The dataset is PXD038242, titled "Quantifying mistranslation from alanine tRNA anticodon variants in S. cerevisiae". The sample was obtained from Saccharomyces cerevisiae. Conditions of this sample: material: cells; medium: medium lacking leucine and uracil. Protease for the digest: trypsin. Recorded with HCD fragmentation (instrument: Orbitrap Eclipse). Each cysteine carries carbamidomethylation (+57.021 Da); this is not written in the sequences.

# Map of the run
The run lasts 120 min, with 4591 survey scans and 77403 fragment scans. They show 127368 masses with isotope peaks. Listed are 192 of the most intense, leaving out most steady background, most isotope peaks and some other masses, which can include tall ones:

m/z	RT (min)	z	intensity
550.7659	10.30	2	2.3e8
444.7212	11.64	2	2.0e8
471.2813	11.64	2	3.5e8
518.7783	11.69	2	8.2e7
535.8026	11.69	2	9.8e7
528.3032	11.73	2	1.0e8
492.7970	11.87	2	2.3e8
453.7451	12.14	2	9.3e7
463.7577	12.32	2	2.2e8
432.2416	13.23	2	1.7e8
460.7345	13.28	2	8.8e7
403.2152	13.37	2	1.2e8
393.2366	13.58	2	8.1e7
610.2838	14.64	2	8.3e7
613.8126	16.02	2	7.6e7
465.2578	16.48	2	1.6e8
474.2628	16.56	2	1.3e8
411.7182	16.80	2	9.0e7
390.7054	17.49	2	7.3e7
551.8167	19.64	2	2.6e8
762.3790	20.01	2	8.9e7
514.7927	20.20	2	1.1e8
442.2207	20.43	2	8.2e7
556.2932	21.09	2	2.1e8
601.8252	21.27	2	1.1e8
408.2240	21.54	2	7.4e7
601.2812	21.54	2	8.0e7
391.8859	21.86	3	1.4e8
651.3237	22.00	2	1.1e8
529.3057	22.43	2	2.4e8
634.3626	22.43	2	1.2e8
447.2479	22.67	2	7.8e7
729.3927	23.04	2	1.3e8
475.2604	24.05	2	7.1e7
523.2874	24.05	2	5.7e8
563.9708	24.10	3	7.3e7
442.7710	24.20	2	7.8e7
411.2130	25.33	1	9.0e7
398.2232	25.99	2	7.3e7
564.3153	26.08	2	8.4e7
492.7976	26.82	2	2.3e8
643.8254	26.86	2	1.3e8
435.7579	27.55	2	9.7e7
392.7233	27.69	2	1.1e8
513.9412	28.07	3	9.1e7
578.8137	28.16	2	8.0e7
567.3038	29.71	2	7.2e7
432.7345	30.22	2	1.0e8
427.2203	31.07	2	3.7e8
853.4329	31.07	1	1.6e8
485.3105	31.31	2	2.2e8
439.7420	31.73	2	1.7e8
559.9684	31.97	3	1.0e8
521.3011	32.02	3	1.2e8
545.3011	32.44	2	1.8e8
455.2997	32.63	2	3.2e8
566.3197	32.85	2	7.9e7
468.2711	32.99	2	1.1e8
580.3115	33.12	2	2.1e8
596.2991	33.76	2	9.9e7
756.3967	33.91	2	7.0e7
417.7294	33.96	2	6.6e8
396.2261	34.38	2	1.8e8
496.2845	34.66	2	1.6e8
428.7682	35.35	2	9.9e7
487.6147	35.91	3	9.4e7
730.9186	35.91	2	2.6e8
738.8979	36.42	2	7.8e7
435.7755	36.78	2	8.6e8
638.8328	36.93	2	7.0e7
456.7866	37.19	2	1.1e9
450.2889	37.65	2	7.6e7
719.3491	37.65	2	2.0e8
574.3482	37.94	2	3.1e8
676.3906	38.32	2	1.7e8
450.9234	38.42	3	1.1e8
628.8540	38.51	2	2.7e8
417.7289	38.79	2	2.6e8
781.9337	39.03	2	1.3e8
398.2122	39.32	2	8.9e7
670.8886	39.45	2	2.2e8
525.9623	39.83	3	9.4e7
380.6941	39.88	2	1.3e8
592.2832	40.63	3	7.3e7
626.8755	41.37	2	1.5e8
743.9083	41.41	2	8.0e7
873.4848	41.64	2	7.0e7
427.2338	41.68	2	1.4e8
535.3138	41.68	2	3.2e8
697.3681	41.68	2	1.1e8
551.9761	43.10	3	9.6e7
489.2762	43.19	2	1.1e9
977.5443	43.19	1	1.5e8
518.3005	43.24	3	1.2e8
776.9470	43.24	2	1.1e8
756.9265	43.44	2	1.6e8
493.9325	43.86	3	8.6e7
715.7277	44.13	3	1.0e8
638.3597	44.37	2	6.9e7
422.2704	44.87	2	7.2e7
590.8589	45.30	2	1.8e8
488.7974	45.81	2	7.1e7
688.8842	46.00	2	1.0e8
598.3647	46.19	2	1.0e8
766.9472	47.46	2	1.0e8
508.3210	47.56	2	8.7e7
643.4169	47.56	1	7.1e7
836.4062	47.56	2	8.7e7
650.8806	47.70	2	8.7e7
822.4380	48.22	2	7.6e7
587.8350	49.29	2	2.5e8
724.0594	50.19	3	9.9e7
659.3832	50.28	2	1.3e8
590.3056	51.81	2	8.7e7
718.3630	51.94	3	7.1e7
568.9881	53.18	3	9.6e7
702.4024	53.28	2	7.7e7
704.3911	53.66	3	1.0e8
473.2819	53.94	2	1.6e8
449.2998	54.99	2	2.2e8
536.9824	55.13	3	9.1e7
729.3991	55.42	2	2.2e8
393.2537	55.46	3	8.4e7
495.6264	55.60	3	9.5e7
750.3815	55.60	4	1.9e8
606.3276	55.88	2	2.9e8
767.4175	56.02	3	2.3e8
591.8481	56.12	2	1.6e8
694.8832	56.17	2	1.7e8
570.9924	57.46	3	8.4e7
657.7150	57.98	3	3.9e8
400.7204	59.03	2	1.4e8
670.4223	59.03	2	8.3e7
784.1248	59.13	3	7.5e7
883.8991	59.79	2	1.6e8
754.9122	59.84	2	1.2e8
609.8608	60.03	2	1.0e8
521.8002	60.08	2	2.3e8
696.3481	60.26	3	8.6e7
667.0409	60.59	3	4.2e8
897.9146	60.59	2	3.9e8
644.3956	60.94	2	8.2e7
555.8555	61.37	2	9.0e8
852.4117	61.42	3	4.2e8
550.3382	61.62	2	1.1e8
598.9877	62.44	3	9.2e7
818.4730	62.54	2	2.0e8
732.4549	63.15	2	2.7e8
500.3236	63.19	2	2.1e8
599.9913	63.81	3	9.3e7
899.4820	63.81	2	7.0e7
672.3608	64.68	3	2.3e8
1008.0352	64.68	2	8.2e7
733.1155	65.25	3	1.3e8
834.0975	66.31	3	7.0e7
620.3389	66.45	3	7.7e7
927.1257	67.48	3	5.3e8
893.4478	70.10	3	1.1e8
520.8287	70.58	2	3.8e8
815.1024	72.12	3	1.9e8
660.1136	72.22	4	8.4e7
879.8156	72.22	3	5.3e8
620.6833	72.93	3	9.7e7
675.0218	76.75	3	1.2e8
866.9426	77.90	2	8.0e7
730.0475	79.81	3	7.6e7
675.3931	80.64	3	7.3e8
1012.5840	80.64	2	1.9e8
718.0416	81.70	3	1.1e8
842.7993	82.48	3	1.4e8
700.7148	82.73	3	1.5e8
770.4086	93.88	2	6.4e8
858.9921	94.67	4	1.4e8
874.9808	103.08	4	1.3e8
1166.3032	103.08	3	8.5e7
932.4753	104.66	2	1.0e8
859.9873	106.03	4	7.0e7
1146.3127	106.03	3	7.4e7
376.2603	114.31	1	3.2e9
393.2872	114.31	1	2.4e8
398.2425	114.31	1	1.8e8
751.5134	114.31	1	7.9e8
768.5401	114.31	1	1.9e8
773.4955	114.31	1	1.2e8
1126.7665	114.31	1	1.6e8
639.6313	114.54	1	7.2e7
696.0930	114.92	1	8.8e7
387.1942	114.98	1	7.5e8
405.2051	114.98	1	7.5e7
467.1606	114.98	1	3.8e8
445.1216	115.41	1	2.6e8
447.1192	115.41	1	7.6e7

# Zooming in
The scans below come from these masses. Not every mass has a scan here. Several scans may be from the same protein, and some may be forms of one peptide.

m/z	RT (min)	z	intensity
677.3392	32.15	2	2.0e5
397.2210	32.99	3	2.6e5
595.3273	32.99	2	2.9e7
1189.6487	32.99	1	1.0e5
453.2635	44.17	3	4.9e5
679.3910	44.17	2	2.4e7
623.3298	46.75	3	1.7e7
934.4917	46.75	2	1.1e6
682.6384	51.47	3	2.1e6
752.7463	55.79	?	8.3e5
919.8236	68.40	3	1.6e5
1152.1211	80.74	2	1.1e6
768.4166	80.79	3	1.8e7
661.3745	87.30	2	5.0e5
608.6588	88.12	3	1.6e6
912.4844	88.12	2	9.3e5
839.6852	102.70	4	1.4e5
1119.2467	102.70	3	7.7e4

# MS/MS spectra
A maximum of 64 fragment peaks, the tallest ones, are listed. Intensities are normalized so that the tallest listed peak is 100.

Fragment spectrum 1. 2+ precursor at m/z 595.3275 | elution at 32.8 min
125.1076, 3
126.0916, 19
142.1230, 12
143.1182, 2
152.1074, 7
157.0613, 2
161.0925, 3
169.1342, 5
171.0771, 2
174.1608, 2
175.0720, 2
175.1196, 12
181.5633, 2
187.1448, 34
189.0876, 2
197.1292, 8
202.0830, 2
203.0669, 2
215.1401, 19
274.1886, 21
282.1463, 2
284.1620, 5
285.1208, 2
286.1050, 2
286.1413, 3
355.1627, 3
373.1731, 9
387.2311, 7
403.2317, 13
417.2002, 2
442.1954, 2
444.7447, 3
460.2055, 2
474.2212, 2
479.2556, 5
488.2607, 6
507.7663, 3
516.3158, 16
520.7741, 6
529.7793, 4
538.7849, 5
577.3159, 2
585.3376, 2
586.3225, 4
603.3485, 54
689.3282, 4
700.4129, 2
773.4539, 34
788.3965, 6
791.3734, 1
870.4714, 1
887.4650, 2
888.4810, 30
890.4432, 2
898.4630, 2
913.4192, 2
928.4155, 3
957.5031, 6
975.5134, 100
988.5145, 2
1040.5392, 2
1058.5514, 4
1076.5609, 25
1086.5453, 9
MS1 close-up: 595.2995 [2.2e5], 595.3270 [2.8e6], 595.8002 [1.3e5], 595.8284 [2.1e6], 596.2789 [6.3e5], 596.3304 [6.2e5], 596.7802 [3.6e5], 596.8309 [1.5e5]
Labelled peaks: 126.0916 is K(ac)-NH3 immonium | 143.1182 is K(ac) immonium | 161.0925 is int TS-CO | 171.0771 is int TS-H2O | 175.0720 is int SD-CO | 175.1196 is y1 | 187.1448 is a2 | 189.0876 is int TS | 197.1292 is b2-H2O | 203.0669 is int SD | 215.1401 is b2 | 274.1886 is y2 | 284.1620 is b3-H2O | 286.1413 is int DK[Acetyl] | 355.1627 is int SDK[Acetyl]-H2O | 373.1731 is int SDK[Acetyl] | 387.2311 is y6^2 | 403.2317 is y3 | 417.2002 is b4 | 444.7447 is y7^2 | 460.2055 is int SDK[Acetyl]S | 474.2212 is int TSDK[Acetyl] | 479.2556 is y8-H2O^2 | 488.2607 is y8^2 | 516.3158 is y4 | 529.7793 is y9-H2O^2 | 538.7849 is y9^2 | 585.3376 is y5-H2O | 586.3225 is p-H2O^2 | 603.3485 is y5 | 773.4539 is y6 | 870.4714 is y7-H2O | 888.4810 is y7 | 898.4630 is b8-H2O | 957.5031 is y8-H2O | 975.5134 is y8 | 1058.5514 is y9-H2O | 1076.5609 is y9
Proposed peptide: LTSDK[Acetyl]SLEVR, near certain, 99%
Source protein: Importin subunit beta-4 (KAP123, P40069)

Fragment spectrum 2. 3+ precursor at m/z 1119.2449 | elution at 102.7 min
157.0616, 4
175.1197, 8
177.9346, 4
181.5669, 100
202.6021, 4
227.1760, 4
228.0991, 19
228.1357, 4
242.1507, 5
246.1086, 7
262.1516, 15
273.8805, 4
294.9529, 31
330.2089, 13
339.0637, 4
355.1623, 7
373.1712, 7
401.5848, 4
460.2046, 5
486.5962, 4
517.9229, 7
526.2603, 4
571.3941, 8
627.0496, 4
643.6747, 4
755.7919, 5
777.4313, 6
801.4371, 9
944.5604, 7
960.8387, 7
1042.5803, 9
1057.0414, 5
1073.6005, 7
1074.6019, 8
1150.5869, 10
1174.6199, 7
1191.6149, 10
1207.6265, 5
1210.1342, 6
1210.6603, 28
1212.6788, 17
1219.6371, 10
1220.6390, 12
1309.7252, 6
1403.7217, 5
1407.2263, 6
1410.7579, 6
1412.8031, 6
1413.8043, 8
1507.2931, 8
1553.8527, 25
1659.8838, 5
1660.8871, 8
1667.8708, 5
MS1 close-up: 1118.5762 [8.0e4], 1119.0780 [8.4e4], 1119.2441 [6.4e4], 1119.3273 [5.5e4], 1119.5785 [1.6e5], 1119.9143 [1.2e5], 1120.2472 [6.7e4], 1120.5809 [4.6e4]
Labelled peaks: 157.0616 is b2-H2O | 175.1197 is y1 | 228.0991 is b3-H2O | 228.1357 is int AVG | 242.1507 is int ALG | 246.1086 is b3 | 526.2603 is b7-H2O | 571.3941 is y5 | 777.4313 is y13^2 | 944.5604 is y8 | 1073.6005 is y9 | 1074.6019 is y9 isotope | 1210.6603 is y10 | 1309.7252 is y11 | 1553.8527 is y13
Proposed peptide: SSAVGAASELALGM[Oxidation]K[Acetyl]EQNPFVHEMLEALVIR, very likely, 90%
Source protein: Importin subunit beta-4 (KAP123, P40069)

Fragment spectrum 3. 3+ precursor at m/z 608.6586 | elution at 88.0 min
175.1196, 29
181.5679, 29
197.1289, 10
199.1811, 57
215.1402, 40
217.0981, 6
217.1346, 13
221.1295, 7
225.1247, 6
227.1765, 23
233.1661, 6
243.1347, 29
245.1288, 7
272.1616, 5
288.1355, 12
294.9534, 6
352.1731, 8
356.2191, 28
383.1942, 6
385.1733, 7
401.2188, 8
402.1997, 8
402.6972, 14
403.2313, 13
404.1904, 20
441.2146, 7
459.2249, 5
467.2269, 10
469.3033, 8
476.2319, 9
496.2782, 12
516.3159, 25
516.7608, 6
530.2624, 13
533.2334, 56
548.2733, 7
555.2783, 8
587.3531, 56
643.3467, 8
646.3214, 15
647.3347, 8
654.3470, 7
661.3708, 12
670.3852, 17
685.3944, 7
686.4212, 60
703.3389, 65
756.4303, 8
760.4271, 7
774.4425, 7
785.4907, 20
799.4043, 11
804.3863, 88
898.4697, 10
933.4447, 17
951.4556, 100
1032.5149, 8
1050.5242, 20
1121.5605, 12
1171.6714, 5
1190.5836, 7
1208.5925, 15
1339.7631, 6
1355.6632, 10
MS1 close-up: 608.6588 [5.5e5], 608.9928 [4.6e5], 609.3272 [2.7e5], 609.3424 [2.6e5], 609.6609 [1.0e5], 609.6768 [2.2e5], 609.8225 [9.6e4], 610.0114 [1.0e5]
Labelled peaks: 175.1196 is y1 | 199.1811 is a2 | 215.1402 is int IE-CO | 225.1247 is int IE-H2O | 227.1765 is b2 | 243.1347 is int IE | 272.1616 is int TK[Acetyl] | 352.1731 is y5^2 | 356.2191 is b3 | 402.6972 is y6^2 | 404.1904 is y3 | 467.2269 is y7-H2O^2 | 469.3033 is b4 | 476.2319 is y7^2 | 516.7608 is y8-H2O^2 | 533.2334 is y4 | 548.2733 is int FTK[Acetyl]E | 685.3944 is b6-H2O | 703.3389 is y5 | 756.4303 is b7-H2O | 774.4425 is b7 | 799.4043 is y13^2 | 804.3863 is y6 | 933.4447 is y7-H2O | 951.4556 is y7 | 1032.5149 is y8-H2O | 1050.5242 is y8 | 1121.5605 is y9 | 1190.5836 is y10-H2O | 1208.5925 is y10 | 1355.6632 is y11
Proposed peptide: IIEIFSAVFTK[Acetyl]ENDR, near certain, 99%
Source protein: Importin subunit beta-4 (KAP123, P40069)

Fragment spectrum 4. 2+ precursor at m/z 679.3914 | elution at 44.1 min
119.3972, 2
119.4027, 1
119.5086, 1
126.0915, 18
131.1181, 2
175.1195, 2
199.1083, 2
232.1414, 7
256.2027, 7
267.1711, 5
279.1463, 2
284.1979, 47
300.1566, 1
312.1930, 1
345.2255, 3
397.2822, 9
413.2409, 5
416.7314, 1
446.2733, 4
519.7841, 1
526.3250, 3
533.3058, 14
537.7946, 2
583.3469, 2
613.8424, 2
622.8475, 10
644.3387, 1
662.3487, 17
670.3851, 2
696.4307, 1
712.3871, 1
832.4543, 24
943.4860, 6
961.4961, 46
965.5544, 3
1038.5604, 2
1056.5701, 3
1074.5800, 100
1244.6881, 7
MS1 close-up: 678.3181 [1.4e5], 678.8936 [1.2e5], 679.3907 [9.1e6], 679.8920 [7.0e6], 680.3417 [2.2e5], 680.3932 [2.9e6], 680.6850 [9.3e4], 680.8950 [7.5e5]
Labelled peaks: 126.0915 is K(ac)-NH3 immonium | 175.1195 is y1 | 232.1414 is y2 | 256.2027 is a2 | 267.1711 is b2-NH3 | 284.1979 is b2 | 300.1566 is int EK[Acetyl] | 345.2255 is y3 | 397.2822 is b3 | 413.2409 is b6^2 | 416.7314 is y7^2 | 446.2733 is y4 | 526.3250 is b4 | 533.3058 is y5 | 537.7946 is y9^2 | 583.3469 is int K[Acetyl]LEK[Acetyl] | 613.8424 is y10-H2O^2 | 622.8475 is y10^2 | 644.3387 is y6-H2O | 662.3487 is y6 | 670.3851 is p-H2O^2 | 696.4307 is b5 | 832.4543 is y7 | 943.4860 is y8-H2O | 961.4961 is y8 | 1056.5701 is y9-H2O | 1074.5800 is y9 | 1244.6881 is y10
Proposed peptide: IK[Acetyl]LEK[Acetyl]ESTLGR, very likely, 90%
Source protein: Importin subunit beta-4 (KAP123, P40069)

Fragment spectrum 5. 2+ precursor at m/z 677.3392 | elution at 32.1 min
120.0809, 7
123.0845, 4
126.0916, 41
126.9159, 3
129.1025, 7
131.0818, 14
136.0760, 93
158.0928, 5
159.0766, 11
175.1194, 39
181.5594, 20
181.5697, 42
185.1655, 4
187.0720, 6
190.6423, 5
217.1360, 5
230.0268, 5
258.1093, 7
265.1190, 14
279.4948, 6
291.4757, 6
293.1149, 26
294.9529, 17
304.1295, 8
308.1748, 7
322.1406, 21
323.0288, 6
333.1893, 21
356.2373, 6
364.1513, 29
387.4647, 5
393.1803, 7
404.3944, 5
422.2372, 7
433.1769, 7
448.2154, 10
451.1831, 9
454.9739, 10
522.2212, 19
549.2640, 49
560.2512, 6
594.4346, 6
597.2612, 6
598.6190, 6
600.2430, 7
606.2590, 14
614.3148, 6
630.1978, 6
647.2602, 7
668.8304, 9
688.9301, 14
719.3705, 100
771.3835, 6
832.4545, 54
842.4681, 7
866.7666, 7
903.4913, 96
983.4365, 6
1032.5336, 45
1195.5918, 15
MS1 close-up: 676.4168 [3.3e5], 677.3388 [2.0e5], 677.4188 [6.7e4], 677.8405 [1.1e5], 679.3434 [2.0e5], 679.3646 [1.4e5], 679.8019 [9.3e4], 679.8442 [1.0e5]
Labelled peaks: 126.0916 is K(ac)-NH3 immonium | 131.0818 is a2 | 136.0760 is Y immonium | 158.0928 is y1-NH3 | 159.0766 is b2 | 175.1194 is y1 | 265.1190 is int YE-CO | 293.1149 is int YE | 304.1295 is b3-H2O | 322.1406 is b3 | 333.1893 is y3 | 364.1513 is int AYE | 433.1769 is b4-H2O | 448.2154 is y4 | 451.1831 is b4 | 522.2212 is b5 | 549.2640 is y5 | 668.8304 is p-NH3^2 | 719.3705 is y6 | 832.4545 is y7 | 903.4913 is y8 | 1032.5336 is y9 | 1195.5918 is y10
Proposed peptide: SAYEAIK[Acetyl]TDSAR, near certain, 99%
Source protein: Importin subunit beta-4 (KAP123, P40069)

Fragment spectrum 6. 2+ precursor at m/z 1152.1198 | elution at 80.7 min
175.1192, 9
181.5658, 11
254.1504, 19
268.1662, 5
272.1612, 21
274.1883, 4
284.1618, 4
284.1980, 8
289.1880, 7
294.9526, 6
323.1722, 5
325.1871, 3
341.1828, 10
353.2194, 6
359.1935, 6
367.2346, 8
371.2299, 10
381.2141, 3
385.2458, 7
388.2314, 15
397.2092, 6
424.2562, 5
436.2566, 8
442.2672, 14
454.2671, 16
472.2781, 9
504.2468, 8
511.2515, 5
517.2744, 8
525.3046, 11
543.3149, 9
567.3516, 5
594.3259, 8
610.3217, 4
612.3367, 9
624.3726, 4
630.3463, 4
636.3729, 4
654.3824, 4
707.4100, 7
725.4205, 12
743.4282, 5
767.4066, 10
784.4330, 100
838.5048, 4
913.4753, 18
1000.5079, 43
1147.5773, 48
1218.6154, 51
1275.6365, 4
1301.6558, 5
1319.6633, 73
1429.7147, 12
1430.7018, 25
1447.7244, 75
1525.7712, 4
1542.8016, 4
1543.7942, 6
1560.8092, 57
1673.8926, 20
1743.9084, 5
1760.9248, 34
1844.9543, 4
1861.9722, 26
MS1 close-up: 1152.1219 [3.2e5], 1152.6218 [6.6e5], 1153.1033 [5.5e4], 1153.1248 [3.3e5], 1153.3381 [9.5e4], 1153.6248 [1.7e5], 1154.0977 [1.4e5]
Labelled peaks: 175.1192 is y1 | 254.1504 is b3-H2O | 268.1662 is int PK[Acetyl] | 272.1612 is b3 | 274.1883 is y2 | 284.1980 is int IK[Acetyl] | 341.1828 is int K[Acetyl]TS-H2O | 353.2194 is int SIK[Acetyl]-H2O | 359.1935 is int K[Acetyl]TS | 367.2346 is int IK[Acetyl]T-H2O | 371.2299 is int SIK[Acetyl] | 385.2458 is int IK[Acetyl]T | 388.2314 is y3 | 397.2092 is int EPK[Acetyl] | 424.2562 is b4-H2O | 442.2672 is b4 | 472.2781 is int SIK[Acetyl]T | 511.2515 is int PK[Acetyl]EN | 517.2744 is y4 | 525.3046 is b5-H2O | 543.3149 is b5 | 610.3217 is int PK[Acetyl]ENV | 612.3367 is b6-H2O | 630.3463 is b6 | 725.4205 is b7-H2O | 743.4282 is b7 | 767.4066 is y6-NH3 | 784.4330 is y6 | 838.5048 is b8-H2O | 913.4753 is y7 | 1000.5079 is y8 | 1147.5773 is y9 | 1218.6154 is y10 | 1301.6558 is y11-H2O | 1319.6633 is y11 | 1429.7147 is y12-H2O | 1430.7018 is y12-NH3 | 1447.7244 is y12 | 1542.8016 is y13-H2O | 1543.7942 is y13-H2O isotope | 1560.8092 is y13 | 1673.8926 is y14 | 1743.9084 is y15-NH3 | 1760.9248 is y15 | 1844.9543 is y16-NH3 | 1861.9722 is y16
Proposed peptide: ASIK[Acetyl]TSLLQTAFSEPK[Acetyl]ENVR, very likely, 90%
Source protein: Importin subunit beta-4 (KAP123, P40069)

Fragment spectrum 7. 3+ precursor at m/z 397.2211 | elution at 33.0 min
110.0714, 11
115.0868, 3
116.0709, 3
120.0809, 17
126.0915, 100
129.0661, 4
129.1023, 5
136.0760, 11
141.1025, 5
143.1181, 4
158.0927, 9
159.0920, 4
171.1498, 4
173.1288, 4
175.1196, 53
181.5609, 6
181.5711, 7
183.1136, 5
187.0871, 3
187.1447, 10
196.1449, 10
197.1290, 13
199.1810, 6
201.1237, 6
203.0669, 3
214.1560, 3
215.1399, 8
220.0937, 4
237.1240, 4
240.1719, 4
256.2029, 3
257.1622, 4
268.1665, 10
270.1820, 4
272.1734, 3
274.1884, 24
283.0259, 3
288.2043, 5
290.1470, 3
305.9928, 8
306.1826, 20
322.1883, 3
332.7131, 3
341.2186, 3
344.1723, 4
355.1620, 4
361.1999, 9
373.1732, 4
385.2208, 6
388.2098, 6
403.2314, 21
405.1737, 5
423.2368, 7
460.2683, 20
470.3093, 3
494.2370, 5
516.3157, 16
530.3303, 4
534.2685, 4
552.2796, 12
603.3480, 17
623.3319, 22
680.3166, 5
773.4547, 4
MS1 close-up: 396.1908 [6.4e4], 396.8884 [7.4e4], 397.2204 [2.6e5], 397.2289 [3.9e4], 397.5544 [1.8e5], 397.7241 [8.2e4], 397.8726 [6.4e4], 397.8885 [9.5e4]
Same neutral mass as scan 1, at another charge and at about the same time. Shared peaks include scan 1's b2, y1, y2, y3, y4, y5 and y6.
Labelled peaks: 126.0915 is K(ac)-NH3 immonium | 143.1181 is K(ac) immonium | 158.0927 is y1-NH3 | 175.1196 is y1 | 187.1447 is a2 | 197.1290 is b2-H2O | 215.1399 is b2 | 257.1622 is y2-NH3 | 274.1884 is y2 | 355.1620 is int SDK[Acetyl]-H2O | 373.1732 is int SDK[Acetyl] | 385.2208 is y3-H2O | 403.2314 is y3 | 516.3157 is y4 | 603.3480 is y5 | 773.4547 is y6
Proposed peptide: LTSDK[Acetyl]SLEVR, near certain, 99%
Source protein: Importin subunit beta-4 (KAP123, P40069)

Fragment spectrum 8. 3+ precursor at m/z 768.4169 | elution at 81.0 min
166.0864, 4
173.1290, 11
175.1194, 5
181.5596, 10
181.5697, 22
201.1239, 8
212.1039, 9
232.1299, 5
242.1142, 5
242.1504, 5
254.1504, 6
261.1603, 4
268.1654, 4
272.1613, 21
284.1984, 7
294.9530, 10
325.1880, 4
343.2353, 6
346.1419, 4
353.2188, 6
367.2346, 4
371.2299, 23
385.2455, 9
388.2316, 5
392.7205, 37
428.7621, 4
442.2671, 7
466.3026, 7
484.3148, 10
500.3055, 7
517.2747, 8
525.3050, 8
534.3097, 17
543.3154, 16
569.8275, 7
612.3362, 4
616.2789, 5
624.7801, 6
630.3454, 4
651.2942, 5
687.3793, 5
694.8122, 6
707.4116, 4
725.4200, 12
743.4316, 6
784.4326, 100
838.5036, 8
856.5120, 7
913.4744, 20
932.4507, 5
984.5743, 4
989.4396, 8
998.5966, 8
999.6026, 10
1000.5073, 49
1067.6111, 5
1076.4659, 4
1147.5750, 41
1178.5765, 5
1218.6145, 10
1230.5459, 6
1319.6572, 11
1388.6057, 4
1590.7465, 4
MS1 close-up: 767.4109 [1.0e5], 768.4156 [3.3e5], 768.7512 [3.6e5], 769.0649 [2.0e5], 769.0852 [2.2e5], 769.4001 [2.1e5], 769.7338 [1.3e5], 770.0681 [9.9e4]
The same neutral mass as scan 6, at another charge and at about the same time. The peaks in common include that scan's y3, y4, y6, y7, y8, y9, y10 and y11.
Labelled peaks: 173.1290 is int SI-CO | 175.1194 is y1 | 201.1239 is int SI | 242.1504 is int LQ | 254.1504 is b3-H2O | 268.1654 is int PK[Acetyl] | 272.1613 is b3 | 284.1984 is int IK[Acetyl] | 353.2188 is int SIK[Acetyl]-H2O | 367.2346 is int IK[Acetyl]T-H2O | 371.2299 is int SIK[Acetyl] | 385.2455 is int IK[Acetyl]T | 388.2316 is y3 | 392.7205 is y6^2 | 428.7621 is b8^2 | 442.2671 is b4 | 517.2747 is y4 | 525.3050 is b5-H2O | 534.3097 is b10-H2O^2 | 543.3154 is b5 | 569.8275 is b11-H2O^2 | 612.3362 is b6-H2O | 630.3454 is b6 | 687.3793 is y5 | 725.4200 is b7-H2O | 743.4316 is b7 | 784.4326 is y6 | 838.5036 is b8-H2O | 856.5120 is b8 | 913.4744 is y7 | 984.5743 is b9 | 1000.5073 is y8 | 1067.6111 is b10-H2O | 1147.5750 is y9 | 1218.6145 is y10 | 1319.6572 is y11
Proposed peptide: ASIK[Acetyl]TSLLQTAFSEPK[Acetyl]ENVR, very likely, 90%
Source protein: Importin subunit beta-4 (KAP123, P40069)

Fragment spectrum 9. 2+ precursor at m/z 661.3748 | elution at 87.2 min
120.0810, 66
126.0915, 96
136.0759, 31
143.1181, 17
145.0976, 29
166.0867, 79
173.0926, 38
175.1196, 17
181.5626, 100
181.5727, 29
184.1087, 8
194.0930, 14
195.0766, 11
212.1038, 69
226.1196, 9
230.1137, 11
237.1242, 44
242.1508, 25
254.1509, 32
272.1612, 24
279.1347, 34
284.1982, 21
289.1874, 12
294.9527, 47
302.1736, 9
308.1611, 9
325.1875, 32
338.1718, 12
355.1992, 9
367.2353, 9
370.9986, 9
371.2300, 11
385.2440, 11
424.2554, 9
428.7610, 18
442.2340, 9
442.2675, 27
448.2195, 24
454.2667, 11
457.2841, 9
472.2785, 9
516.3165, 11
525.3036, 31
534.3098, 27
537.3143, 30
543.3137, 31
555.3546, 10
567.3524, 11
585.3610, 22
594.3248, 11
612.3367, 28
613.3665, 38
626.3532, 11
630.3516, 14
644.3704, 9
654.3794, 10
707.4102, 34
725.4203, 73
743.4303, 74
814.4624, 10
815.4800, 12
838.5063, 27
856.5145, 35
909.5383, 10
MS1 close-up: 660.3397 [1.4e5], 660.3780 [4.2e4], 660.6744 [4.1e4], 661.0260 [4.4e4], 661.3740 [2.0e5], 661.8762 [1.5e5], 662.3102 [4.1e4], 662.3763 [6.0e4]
Against scan 6, the neutral mass is about 981.49 Da lighter. The peaks in common include scan 6's b3, b4, b5, b6 and b7. Moved by the same mass: scan 6's y9 to 166.0867 (y1 here), y10 to 237.1242 (y2 here), y11 to 338.1718 (y3 here).
Labelled peaks: 120.0810 is F immonium | 126.0915 is K(ac)-NH3 immonium | 143.1181 is K(ac) immonium | 145.0976 is int TA-CO | 166.0867 is y1 | 173.0926 is int TA | 212.1038 is int QT-H2O | 230.1137 is int QT | 237.1242 is y2 | 242.1508 is int LQ | 254.1509 is b3-H2O | 272.1612 is b3 | 284.1982 is int IK[Acetyl] | 302.1736 is int TSL | 338.1718 is y3 | 367.2353 is int IK[Acetyl]T-H2O | 371.2300 is int SIK[Acetyl] | 385.2440 is int IK[Acetyl]T | 424.2554 is b4-H2O | 428.7610 is b8^2 | 442.2675 is b4 | 448.2195 is y4-H2O | 472.2785 is int SIK[Acetyl]T | 525.3036 is b5-H2O | 534.3098 is b10-H2O^2 | 543.3137 is b5 | 612.3367 is b6-H2O | 630.3516 is b6 | 725.4203 is b7-H2O | 743.4303 is b7 | 838.5063 is b8-H2O | 856.5145 is b8
Proposed peptide: ASIK[Acetyl]TSLLQTAF, near certain, 99%
Source protein: Importin subunit beta-4 (KAP123, P40069)

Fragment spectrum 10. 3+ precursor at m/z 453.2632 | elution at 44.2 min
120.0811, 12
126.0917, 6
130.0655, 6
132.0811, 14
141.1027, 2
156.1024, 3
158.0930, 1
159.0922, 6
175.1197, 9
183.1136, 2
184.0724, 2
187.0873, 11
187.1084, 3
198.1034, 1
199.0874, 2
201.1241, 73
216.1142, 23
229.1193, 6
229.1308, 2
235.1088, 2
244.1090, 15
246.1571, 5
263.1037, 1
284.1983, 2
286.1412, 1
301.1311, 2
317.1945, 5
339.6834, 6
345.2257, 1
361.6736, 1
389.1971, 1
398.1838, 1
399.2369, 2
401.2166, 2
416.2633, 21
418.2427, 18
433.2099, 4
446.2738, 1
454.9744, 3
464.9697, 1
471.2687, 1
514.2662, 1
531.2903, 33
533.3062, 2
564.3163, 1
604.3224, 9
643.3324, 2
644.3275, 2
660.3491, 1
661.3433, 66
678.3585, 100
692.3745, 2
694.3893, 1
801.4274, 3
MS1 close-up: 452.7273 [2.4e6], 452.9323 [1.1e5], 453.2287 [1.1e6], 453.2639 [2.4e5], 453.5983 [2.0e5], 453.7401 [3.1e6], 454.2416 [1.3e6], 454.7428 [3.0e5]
Labelled peaks: 126.0917 is K(ac)-NH3 immonium | 158.0930 is y1-NH3 | 175.1197 is y1 | 284.1983 is b2 | 345.2257 is y3 | 446.2738 is y4 | 533.3062 is y5
Proposed peptide: IK[Acetyl]LEK[Acetyl]ESTLGR, long shot, 20%; or [Acetyl]-IKLEK[Acetyl]ESTLGR, long shot, 10%
The peaks do not settle the modification site.
Source protein: Importin subunit beta-4 (KAP123, P40069), if the peptide is right

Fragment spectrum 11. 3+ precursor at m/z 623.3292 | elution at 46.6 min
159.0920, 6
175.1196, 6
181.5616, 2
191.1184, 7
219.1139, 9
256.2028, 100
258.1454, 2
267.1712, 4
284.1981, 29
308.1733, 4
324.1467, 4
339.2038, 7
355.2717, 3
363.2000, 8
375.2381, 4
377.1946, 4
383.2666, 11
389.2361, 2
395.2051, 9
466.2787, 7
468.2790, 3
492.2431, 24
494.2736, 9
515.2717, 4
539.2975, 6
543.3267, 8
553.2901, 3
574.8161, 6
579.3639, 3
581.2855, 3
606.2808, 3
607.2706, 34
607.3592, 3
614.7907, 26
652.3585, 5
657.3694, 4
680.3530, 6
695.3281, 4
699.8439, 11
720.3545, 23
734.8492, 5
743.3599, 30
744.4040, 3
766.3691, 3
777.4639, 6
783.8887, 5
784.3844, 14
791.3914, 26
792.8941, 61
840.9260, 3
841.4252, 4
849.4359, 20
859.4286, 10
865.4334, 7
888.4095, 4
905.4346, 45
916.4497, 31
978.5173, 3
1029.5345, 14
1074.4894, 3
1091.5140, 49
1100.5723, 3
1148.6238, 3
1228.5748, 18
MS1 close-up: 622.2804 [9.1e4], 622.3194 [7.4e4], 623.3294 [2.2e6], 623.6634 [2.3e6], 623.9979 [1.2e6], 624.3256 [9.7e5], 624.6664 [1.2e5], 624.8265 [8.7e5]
Labelled peaks: 159.0920 is W immonium | 175.1196 is y1 | 256.2028 is a2 | 258.1454 is int SK[Acetyl] | 267.1712 is b2-NH3 | 284.1981 is b2 | 308.1733 is int K[Acetyl]H | 324.1467 is int HW | 355.2717 is a3 | 363.2000 is y3 | 377.1946 is int SK[Acetyl]H-H2O | 383.2666 is b3 | 389.2361 is b6^2 | 395.2051 is int SK[Acetyl]H | 492.2431 is y4 | 494.2736 is int VSK[Acetyl]H | 539.2975 is b8^2 | 574.8161 is b9^2 | 581.2855 is int SK[Acetyl]HW | 606.2808 is y10-NH3^2 | 607.2706 is y5 | 614.7907 is y10^2 | 680.3530 is b11-NH3^2 | 699.8439 is y11^2 | 720.3545 is y6 | 734.8492 is y12-NH3^2 | 743.3599 is y12^2 | 777.4639 is b6 | 783.8887 is y13-H2O^2 | 784.3844 is y13-NH3^2 | 791.3914 is y7 | 792.8941 is y13^2 | 840.9260 is y14-NH3^2 | 841.4252 is y14-NH3^2 isotope | 849.4359 is y14^2 | 888.4095 is y8-NH3 | 905.4346 is y8 | 1074.4894 is y9-NH3 | 1091.5140 is y9 | 1148.6238 is b9 | 1228.5748 is y10
Proposed peptide: K[Acetyl]LVSK[Acetyl]HWNAIDESTR, very likely, 90%
Source protein: Importin subunit beta-4 (KAP123, P40069)

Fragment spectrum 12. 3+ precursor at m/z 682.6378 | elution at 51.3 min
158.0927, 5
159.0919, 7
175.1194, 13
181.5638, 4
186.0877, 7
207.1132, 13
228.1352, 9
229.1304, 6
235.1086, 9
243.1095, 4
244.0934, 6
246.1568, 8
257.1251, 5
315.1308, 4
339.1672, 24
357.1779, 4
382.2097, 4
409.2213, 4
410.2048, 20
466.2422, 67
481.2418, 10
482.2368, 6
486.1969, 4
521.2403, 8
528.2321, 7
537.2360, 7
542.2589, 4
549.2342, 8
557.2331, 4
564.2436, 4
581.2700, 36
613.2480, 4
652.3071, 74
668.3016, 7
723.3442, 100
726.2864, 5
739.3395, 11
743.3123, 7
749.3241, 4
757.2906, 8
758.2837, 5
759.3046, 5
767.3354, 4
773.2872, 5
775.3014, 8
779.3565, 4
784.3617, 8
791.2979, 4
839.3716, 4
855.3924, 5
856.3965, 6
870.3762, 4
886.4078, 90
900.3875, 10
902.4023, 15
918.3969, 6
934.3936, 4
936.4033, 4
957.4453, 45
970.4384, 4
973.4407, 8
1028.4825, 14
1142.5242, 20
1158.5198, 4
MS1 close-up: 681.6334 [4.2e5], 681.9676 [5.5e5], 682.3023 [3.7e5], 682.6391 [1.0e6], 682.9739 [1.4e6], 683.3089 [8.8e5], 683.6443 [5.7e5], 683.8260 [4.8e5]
Labelled peaks: 158.0927 is y1-NH3 | 159.0919 is W immonium | 175.1194 is y1 | 482.2368 is y4 | 668.3016 is y6 | 739.3395 is y7 | 757.2906 is b7-H2O | 775.3014 is b7 | 870.3762 is b8-H2O | 902.4023 is y8 | 973.4407 is y9 | 1158.5198 is y11
Proposed peptide: W[Oxidation]AGNSNELNAAYAADGYSR, long shot, 35%
Source protein: Thiamine metabolism regulatory protein THI3 (THI3, Q07471), if the peptide is right

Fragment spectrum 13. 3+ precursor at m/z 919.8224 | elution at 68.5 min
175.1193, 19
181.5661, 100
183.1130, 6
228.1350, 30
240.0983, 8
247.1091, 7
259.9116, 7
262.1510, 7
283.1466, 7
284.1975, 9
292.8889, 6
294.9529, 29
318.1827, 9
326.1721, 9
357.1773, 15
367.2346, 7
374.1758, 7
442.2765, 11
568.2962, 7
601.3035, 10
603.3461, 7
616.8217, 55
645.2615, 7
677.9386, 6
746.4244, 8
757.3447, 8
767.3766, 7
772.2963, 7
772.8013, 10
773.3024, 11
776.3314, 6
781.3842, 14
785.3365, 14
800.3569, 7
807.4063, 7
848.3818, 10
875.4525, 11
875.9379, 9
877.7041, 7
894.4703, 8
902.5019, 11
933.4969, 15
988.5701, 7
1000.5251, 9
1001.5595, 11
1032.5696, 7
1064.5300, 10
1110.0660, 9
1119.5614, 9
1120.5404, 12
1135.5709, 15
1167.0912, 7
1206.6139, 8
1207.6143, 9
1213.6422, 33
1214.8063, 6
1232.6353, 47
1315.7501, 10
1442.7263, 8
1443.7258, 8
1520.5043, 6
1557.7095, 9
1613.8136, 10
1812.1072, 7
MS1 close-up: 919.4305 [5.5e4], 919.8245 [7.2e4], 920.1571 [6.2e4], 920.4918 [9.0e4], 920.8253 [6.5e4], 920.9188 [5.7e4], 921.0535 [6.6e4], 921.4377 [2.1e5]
Labelled peaks: 175.1193 is y1 | 228.1350 is b2 | 262.1510 is y2 | 326.1721 is int PLD | 357.1773 is int DLQ | 603.3461 is y5 | 875.4525 is y14^2 | 902.5019 is y7 | 1001.5595 is y8 | 1110.0660 is y18^2 | 1206.6139 is y20-NH3^2 | 1213.6422 is y10 | 1315.7501 is b11 | 1442.7263 is y12 | 1443.7258 is y12 isotope
Proposed peptide: LNTPLDLQLHK[Acetyl]NDPDVEK[Acetyl]EVISR, toss-up, 40%
Source protein: Thiamine metabolism regulatory protein THI3 (THI3, Q07471), if the peptide is right

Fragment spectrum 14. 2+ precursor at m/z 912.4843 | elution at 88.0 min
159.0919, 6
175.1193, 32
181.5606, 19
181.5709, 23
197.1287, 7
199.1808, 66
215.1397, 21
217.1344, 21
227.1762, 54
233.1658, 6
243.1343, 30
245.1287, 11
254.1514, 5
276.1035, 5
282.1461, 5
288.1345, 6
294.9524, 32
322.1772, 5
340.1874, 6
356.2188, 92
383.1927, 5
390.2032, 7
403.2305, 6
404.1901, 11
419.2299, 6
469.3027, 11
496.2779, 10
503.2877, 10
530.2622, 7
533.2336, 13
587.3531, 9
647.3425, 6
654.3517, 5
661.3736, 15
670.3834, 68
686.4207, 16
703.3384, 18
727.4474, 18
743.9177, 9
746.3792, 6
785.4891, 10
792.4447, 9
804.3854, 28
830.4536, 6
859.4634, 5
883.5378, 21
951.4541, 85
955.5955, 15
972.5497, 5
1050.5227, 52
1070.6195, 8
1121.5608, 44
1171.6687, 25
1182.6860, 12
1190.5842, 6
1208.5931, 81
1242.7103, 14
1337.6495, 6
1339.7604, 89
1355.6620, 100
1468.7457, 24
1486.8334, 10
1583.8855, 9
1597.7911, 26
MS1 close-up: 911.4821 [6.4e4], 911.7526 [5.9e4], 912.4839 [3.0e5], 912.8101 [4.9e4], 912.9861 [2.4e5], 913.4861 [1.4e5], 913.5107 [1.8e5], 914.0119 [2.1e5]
The same neutral mass as scan 3, in a different charge state and at about the same time. The peaks in common include that scan's y4, y5, y6, y7, y8, y9, y10 and y11.
Labelled peaks: 175.1193 is y1 | 199.1808 is a2 | 215.1397 is int IE-CO | 227.1762 is b2 | 243.1343 is int IE | 356.2188 is b3 | 390.2032 is int EIF | 404.1901 is y3 | 419.2299 is int FTK[Acetyl] | 469.3027 is b4 | 503.2877 is int IEIF | 533.2336 is y4 | 703.3384 is y5 | 804.3854 is y6 | 951.4541 is y7 | 1050.5227 is y8 | 1121.5608 is y9 | 1190.5842 is y10-H2O | 1208.5931 is y10 | 1337.6495 is y11-H2O | 1355.6620 is y11 | 1468.7457 is y12 | 1597.7911 is y13
Proposed peptide: IIEIFSAVFTK[Acetyl]ENDR, near certain, 99%
Source protein: Importin subunit beta-4 (KAP123, P40069)

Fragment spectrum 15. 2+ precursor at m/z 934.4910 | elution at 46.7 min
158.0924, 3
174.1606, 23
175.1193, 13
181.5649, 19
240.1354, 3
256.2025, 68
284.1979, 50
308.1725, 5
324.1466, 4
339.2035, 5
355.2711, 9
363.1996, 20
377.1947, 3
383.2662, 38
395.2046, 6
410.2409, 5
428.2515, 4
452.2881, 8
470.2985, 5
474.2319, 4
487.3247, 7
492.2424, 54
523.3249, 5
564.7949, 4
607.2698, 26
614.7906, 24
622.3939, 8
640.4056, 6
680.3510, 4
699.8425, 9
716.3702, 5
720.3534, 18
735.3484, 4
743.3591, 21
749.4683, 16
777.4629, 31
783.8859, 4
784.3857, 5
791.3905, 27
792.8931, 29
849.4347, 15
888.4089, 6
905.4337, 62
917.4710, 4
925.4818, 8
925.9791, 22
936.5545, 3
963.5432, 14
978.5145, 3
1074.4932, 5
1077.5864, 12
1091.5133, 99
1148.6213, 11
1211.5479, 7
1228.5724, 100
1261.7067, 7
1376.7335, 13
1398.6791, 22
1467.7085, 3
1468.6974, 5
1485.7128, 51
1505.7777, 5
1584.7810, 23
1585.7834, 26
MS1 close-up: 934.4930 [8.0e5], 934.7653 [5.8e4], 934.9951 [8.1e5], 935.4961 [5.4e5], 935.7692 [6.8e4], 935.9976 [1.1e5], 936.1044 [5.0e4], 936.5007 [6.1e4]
The same neutral mass as scan 11, at another charge and at about the same time. The peaks in common include that scan's y8, y9, y10, y10^2, y11^2, y12^2, y13^2 and y14^2.
Labelled peaks: 158.0924 is y1-NH3 | 175.1193 is y1 | 256.2025 is a2 | 284.1979 is b2 | 308.1725 is int K[Acetyl]H | 324.1466 is int HW | 355.2711 is a3 | 363.1996 is y3 | 377.1947 is int SK[Acetyl]H-H2O | 383.2662 is b3 | 395.2046 is int SK[Acetyl]H | 452.2881 is b4-H2O | 470.2985 is b4 | 474.2319 is y4-H2O | 492.2424 is y4 | 607.2698 is y5 | 614.7906 is y10^2 | 622.3939 is b5-H2O | 640.4056 is b5 | 680.3510 is b11-NH3^2 | 699.8425 is y11^2 | 720.3534 is y6 | 743.3591 is y12^2 | 749.4683 is a6 | 777.4629 is b6 | 783.8859 is y13-H2O^2 | 784.3857 is y13-NH3^2 | 791.3905 is y7 | 792.8931 is y13^2 | 849.4347 is y14^2 | 888.4089 is y8-NH3 | 905.4337 is y8 | 925.4818 is p-H2O^2 | 925.9791 is p-NH3^2 | 963.5432 is b7 | 1074.4932 is y9-NH3 | 1077.5864 is b8 | 1091.5133 is y9 | 1148.6213 is b9 | 1211.5479 is y10-NH3 | 1228.5724 is y10 | 1261.7067 is b10 | 1376.7335 is b11 | 1398.6791 is y11 | 1467.7085 is y12-H2O | 1468.6974 is y12-NH3 | 1485.7128 is y12 | 1505.7777 is b12 | 1584.7810 is y13 | 1585.7834 is y13 isotope
Proposed peptide: K[Acetyl]LVSK[Acetyl]HWNAIDESTR, very likely, 90%
Source protein: Importin subunit beta-4 (KAP123, P40069)

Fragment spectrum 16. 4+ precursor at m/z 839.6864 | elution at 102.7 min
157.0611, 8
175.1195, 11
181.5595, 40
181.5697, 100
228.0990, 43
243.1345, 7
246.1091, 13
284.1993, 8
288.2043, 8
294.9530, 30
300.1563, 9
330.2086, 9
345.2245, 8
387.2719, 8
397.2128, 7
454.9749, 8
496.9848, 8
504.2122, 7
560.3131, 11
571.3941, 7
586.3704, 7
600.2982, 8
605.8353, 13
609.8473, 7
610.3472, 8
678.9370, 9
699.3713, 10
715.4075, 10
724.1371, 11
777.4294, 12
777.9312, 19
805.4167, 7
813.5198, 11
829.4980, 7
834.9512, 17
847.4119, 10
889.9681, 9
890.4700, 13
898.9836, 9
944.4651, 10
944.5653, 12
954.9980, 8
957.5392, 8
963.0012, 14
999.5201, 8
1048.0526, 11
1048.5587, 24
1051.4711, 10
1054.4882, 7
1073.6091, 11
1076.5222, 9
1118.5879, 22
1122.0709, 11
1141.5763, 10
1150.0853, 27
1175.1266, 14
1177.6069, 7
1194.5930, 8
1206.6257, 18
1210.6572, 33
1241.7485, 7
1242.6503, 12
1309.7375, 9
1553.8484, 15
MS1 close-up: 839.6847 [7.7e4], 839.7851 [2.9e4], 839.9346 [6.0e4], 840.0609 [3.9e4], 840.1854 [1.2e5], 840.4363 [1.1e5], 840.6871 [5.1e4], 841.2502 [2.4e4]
Same neutral mass as scan 2, in a different charge state and at about the same time. Shared peaks include that scan's y1, y5, y8, y9, y10, y11, y13 and y13^2.
Labelled peaks: 157.0611 is b2-H2O | 175.1195 is y1 | 228.0990 is b3-H2O | 246.1091 is b3 | 284.1993 is int ALV | 288.2043 is y2 | 387.2719 is y3 | 504.2122 is int GM[Oxidation]K[Acetyl]E | 571.3941 is y5 | 605.8353 is y10^2 | 777.4294 is y13^2 | 777.9312 is y13^2 isotope | 813.5198 is y7 | 889.9681 is y15-NH3^2 | 890.4700 is y15-NH3^2 isotope | 944.4651 is b11 | 944.5653 is y8 | 963.0012 is y16^2 | 1048.0526 is y17^2 | 1048.5587 is y17^2 isotope | 1073.6091 is y9 | 1141.5763 is y19-NH3^2 | 1150.0853 is y19^2 | 1206.6257 is y20^2 | 1210.6572 is y10 | 1309.7375 is y11 | 1553.8484 is y13
Proposed peptide: SSAVGAASELALGM[Oxidation]K[Acetyl]EQNPFVHEMLEALVIR, near certain, 99%
Source protein: Importin subunit beta-4 (KAP123, P40069)

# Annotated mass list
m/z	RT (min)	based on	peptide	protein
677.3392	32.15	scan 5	SAYEAIK[Acetyl]TDSAR	KAP123
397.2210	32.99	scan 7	LTSDK[Acetyl]SLEVR	KAP123
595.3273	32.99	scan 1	LTSDK[Acetyl]SLEVR	KAP123
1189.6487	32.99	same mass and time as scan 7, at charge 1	LTSDK[Acetyl]SLEVR	KAP123
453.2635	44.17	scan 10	IK[Acetyl]LEK[Acetyl]ESTLGR (only a guess)	KAP123, if the peptide is right
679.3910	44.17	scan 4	IK[Acetyl]LEK[Acetyl]ESTLGR	KAP123
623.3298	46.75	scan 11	K[Acetyl]LVSK[Acetyl]HWNAIDESTR	KAP123
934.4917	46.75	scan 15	K[Acetyl]LVSK[Acetyl]HWNAIDESTR	KAP123
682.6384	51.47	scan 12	W[Oxidation]AGNSNELNAAYAADGYSR (only a guess)	THI3, if the peptide is right
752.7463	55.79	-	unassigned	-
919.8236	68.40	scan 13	LNTPLDLQLHK[Acetyl]NDPDVEK[Acetyl]EVISR (only a guess)	THI3, if the peptide is right
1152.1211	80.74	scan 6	ASIK[Acetyl]TSLLQTAFSEPK[Acetyl]ENVR	KAP123
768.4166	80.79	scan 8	ASIK[Acetyl]TSLLQTAFSEPK[Acetyl]ENVR	KAP123
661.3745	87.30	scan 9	ASIK[Acetyl]TSLLQTAF	KAP123
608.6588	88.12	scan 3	IIEIFSAVFTK[Acetyl]ENDR	KAP123
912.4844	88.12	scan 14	IIEIFSAVFTK[Acetyl]ENDR	KAP123
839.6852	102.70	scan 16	SSAVGAASELALGM[Oxidation]K[Acetyl]EQNPFVHEMLEALVIR	KAP123
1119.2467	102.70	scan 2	SSAVGAASELALGM[Oxidation]K[Acetyl]EQNPFVHEMLEALVIR	KAP123

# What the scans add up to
- Scans 1, 2, 3, 4, 5, 6, 7, 8, 9, 11, 14, 15 and 16: 8 peptides of Importin subunit beta-4 (KAP123, P40069). These scans cover residues 65-99, 578-589, 881-921 and 1043-1068 of its 1113 residues. Scan 10 may belong here too.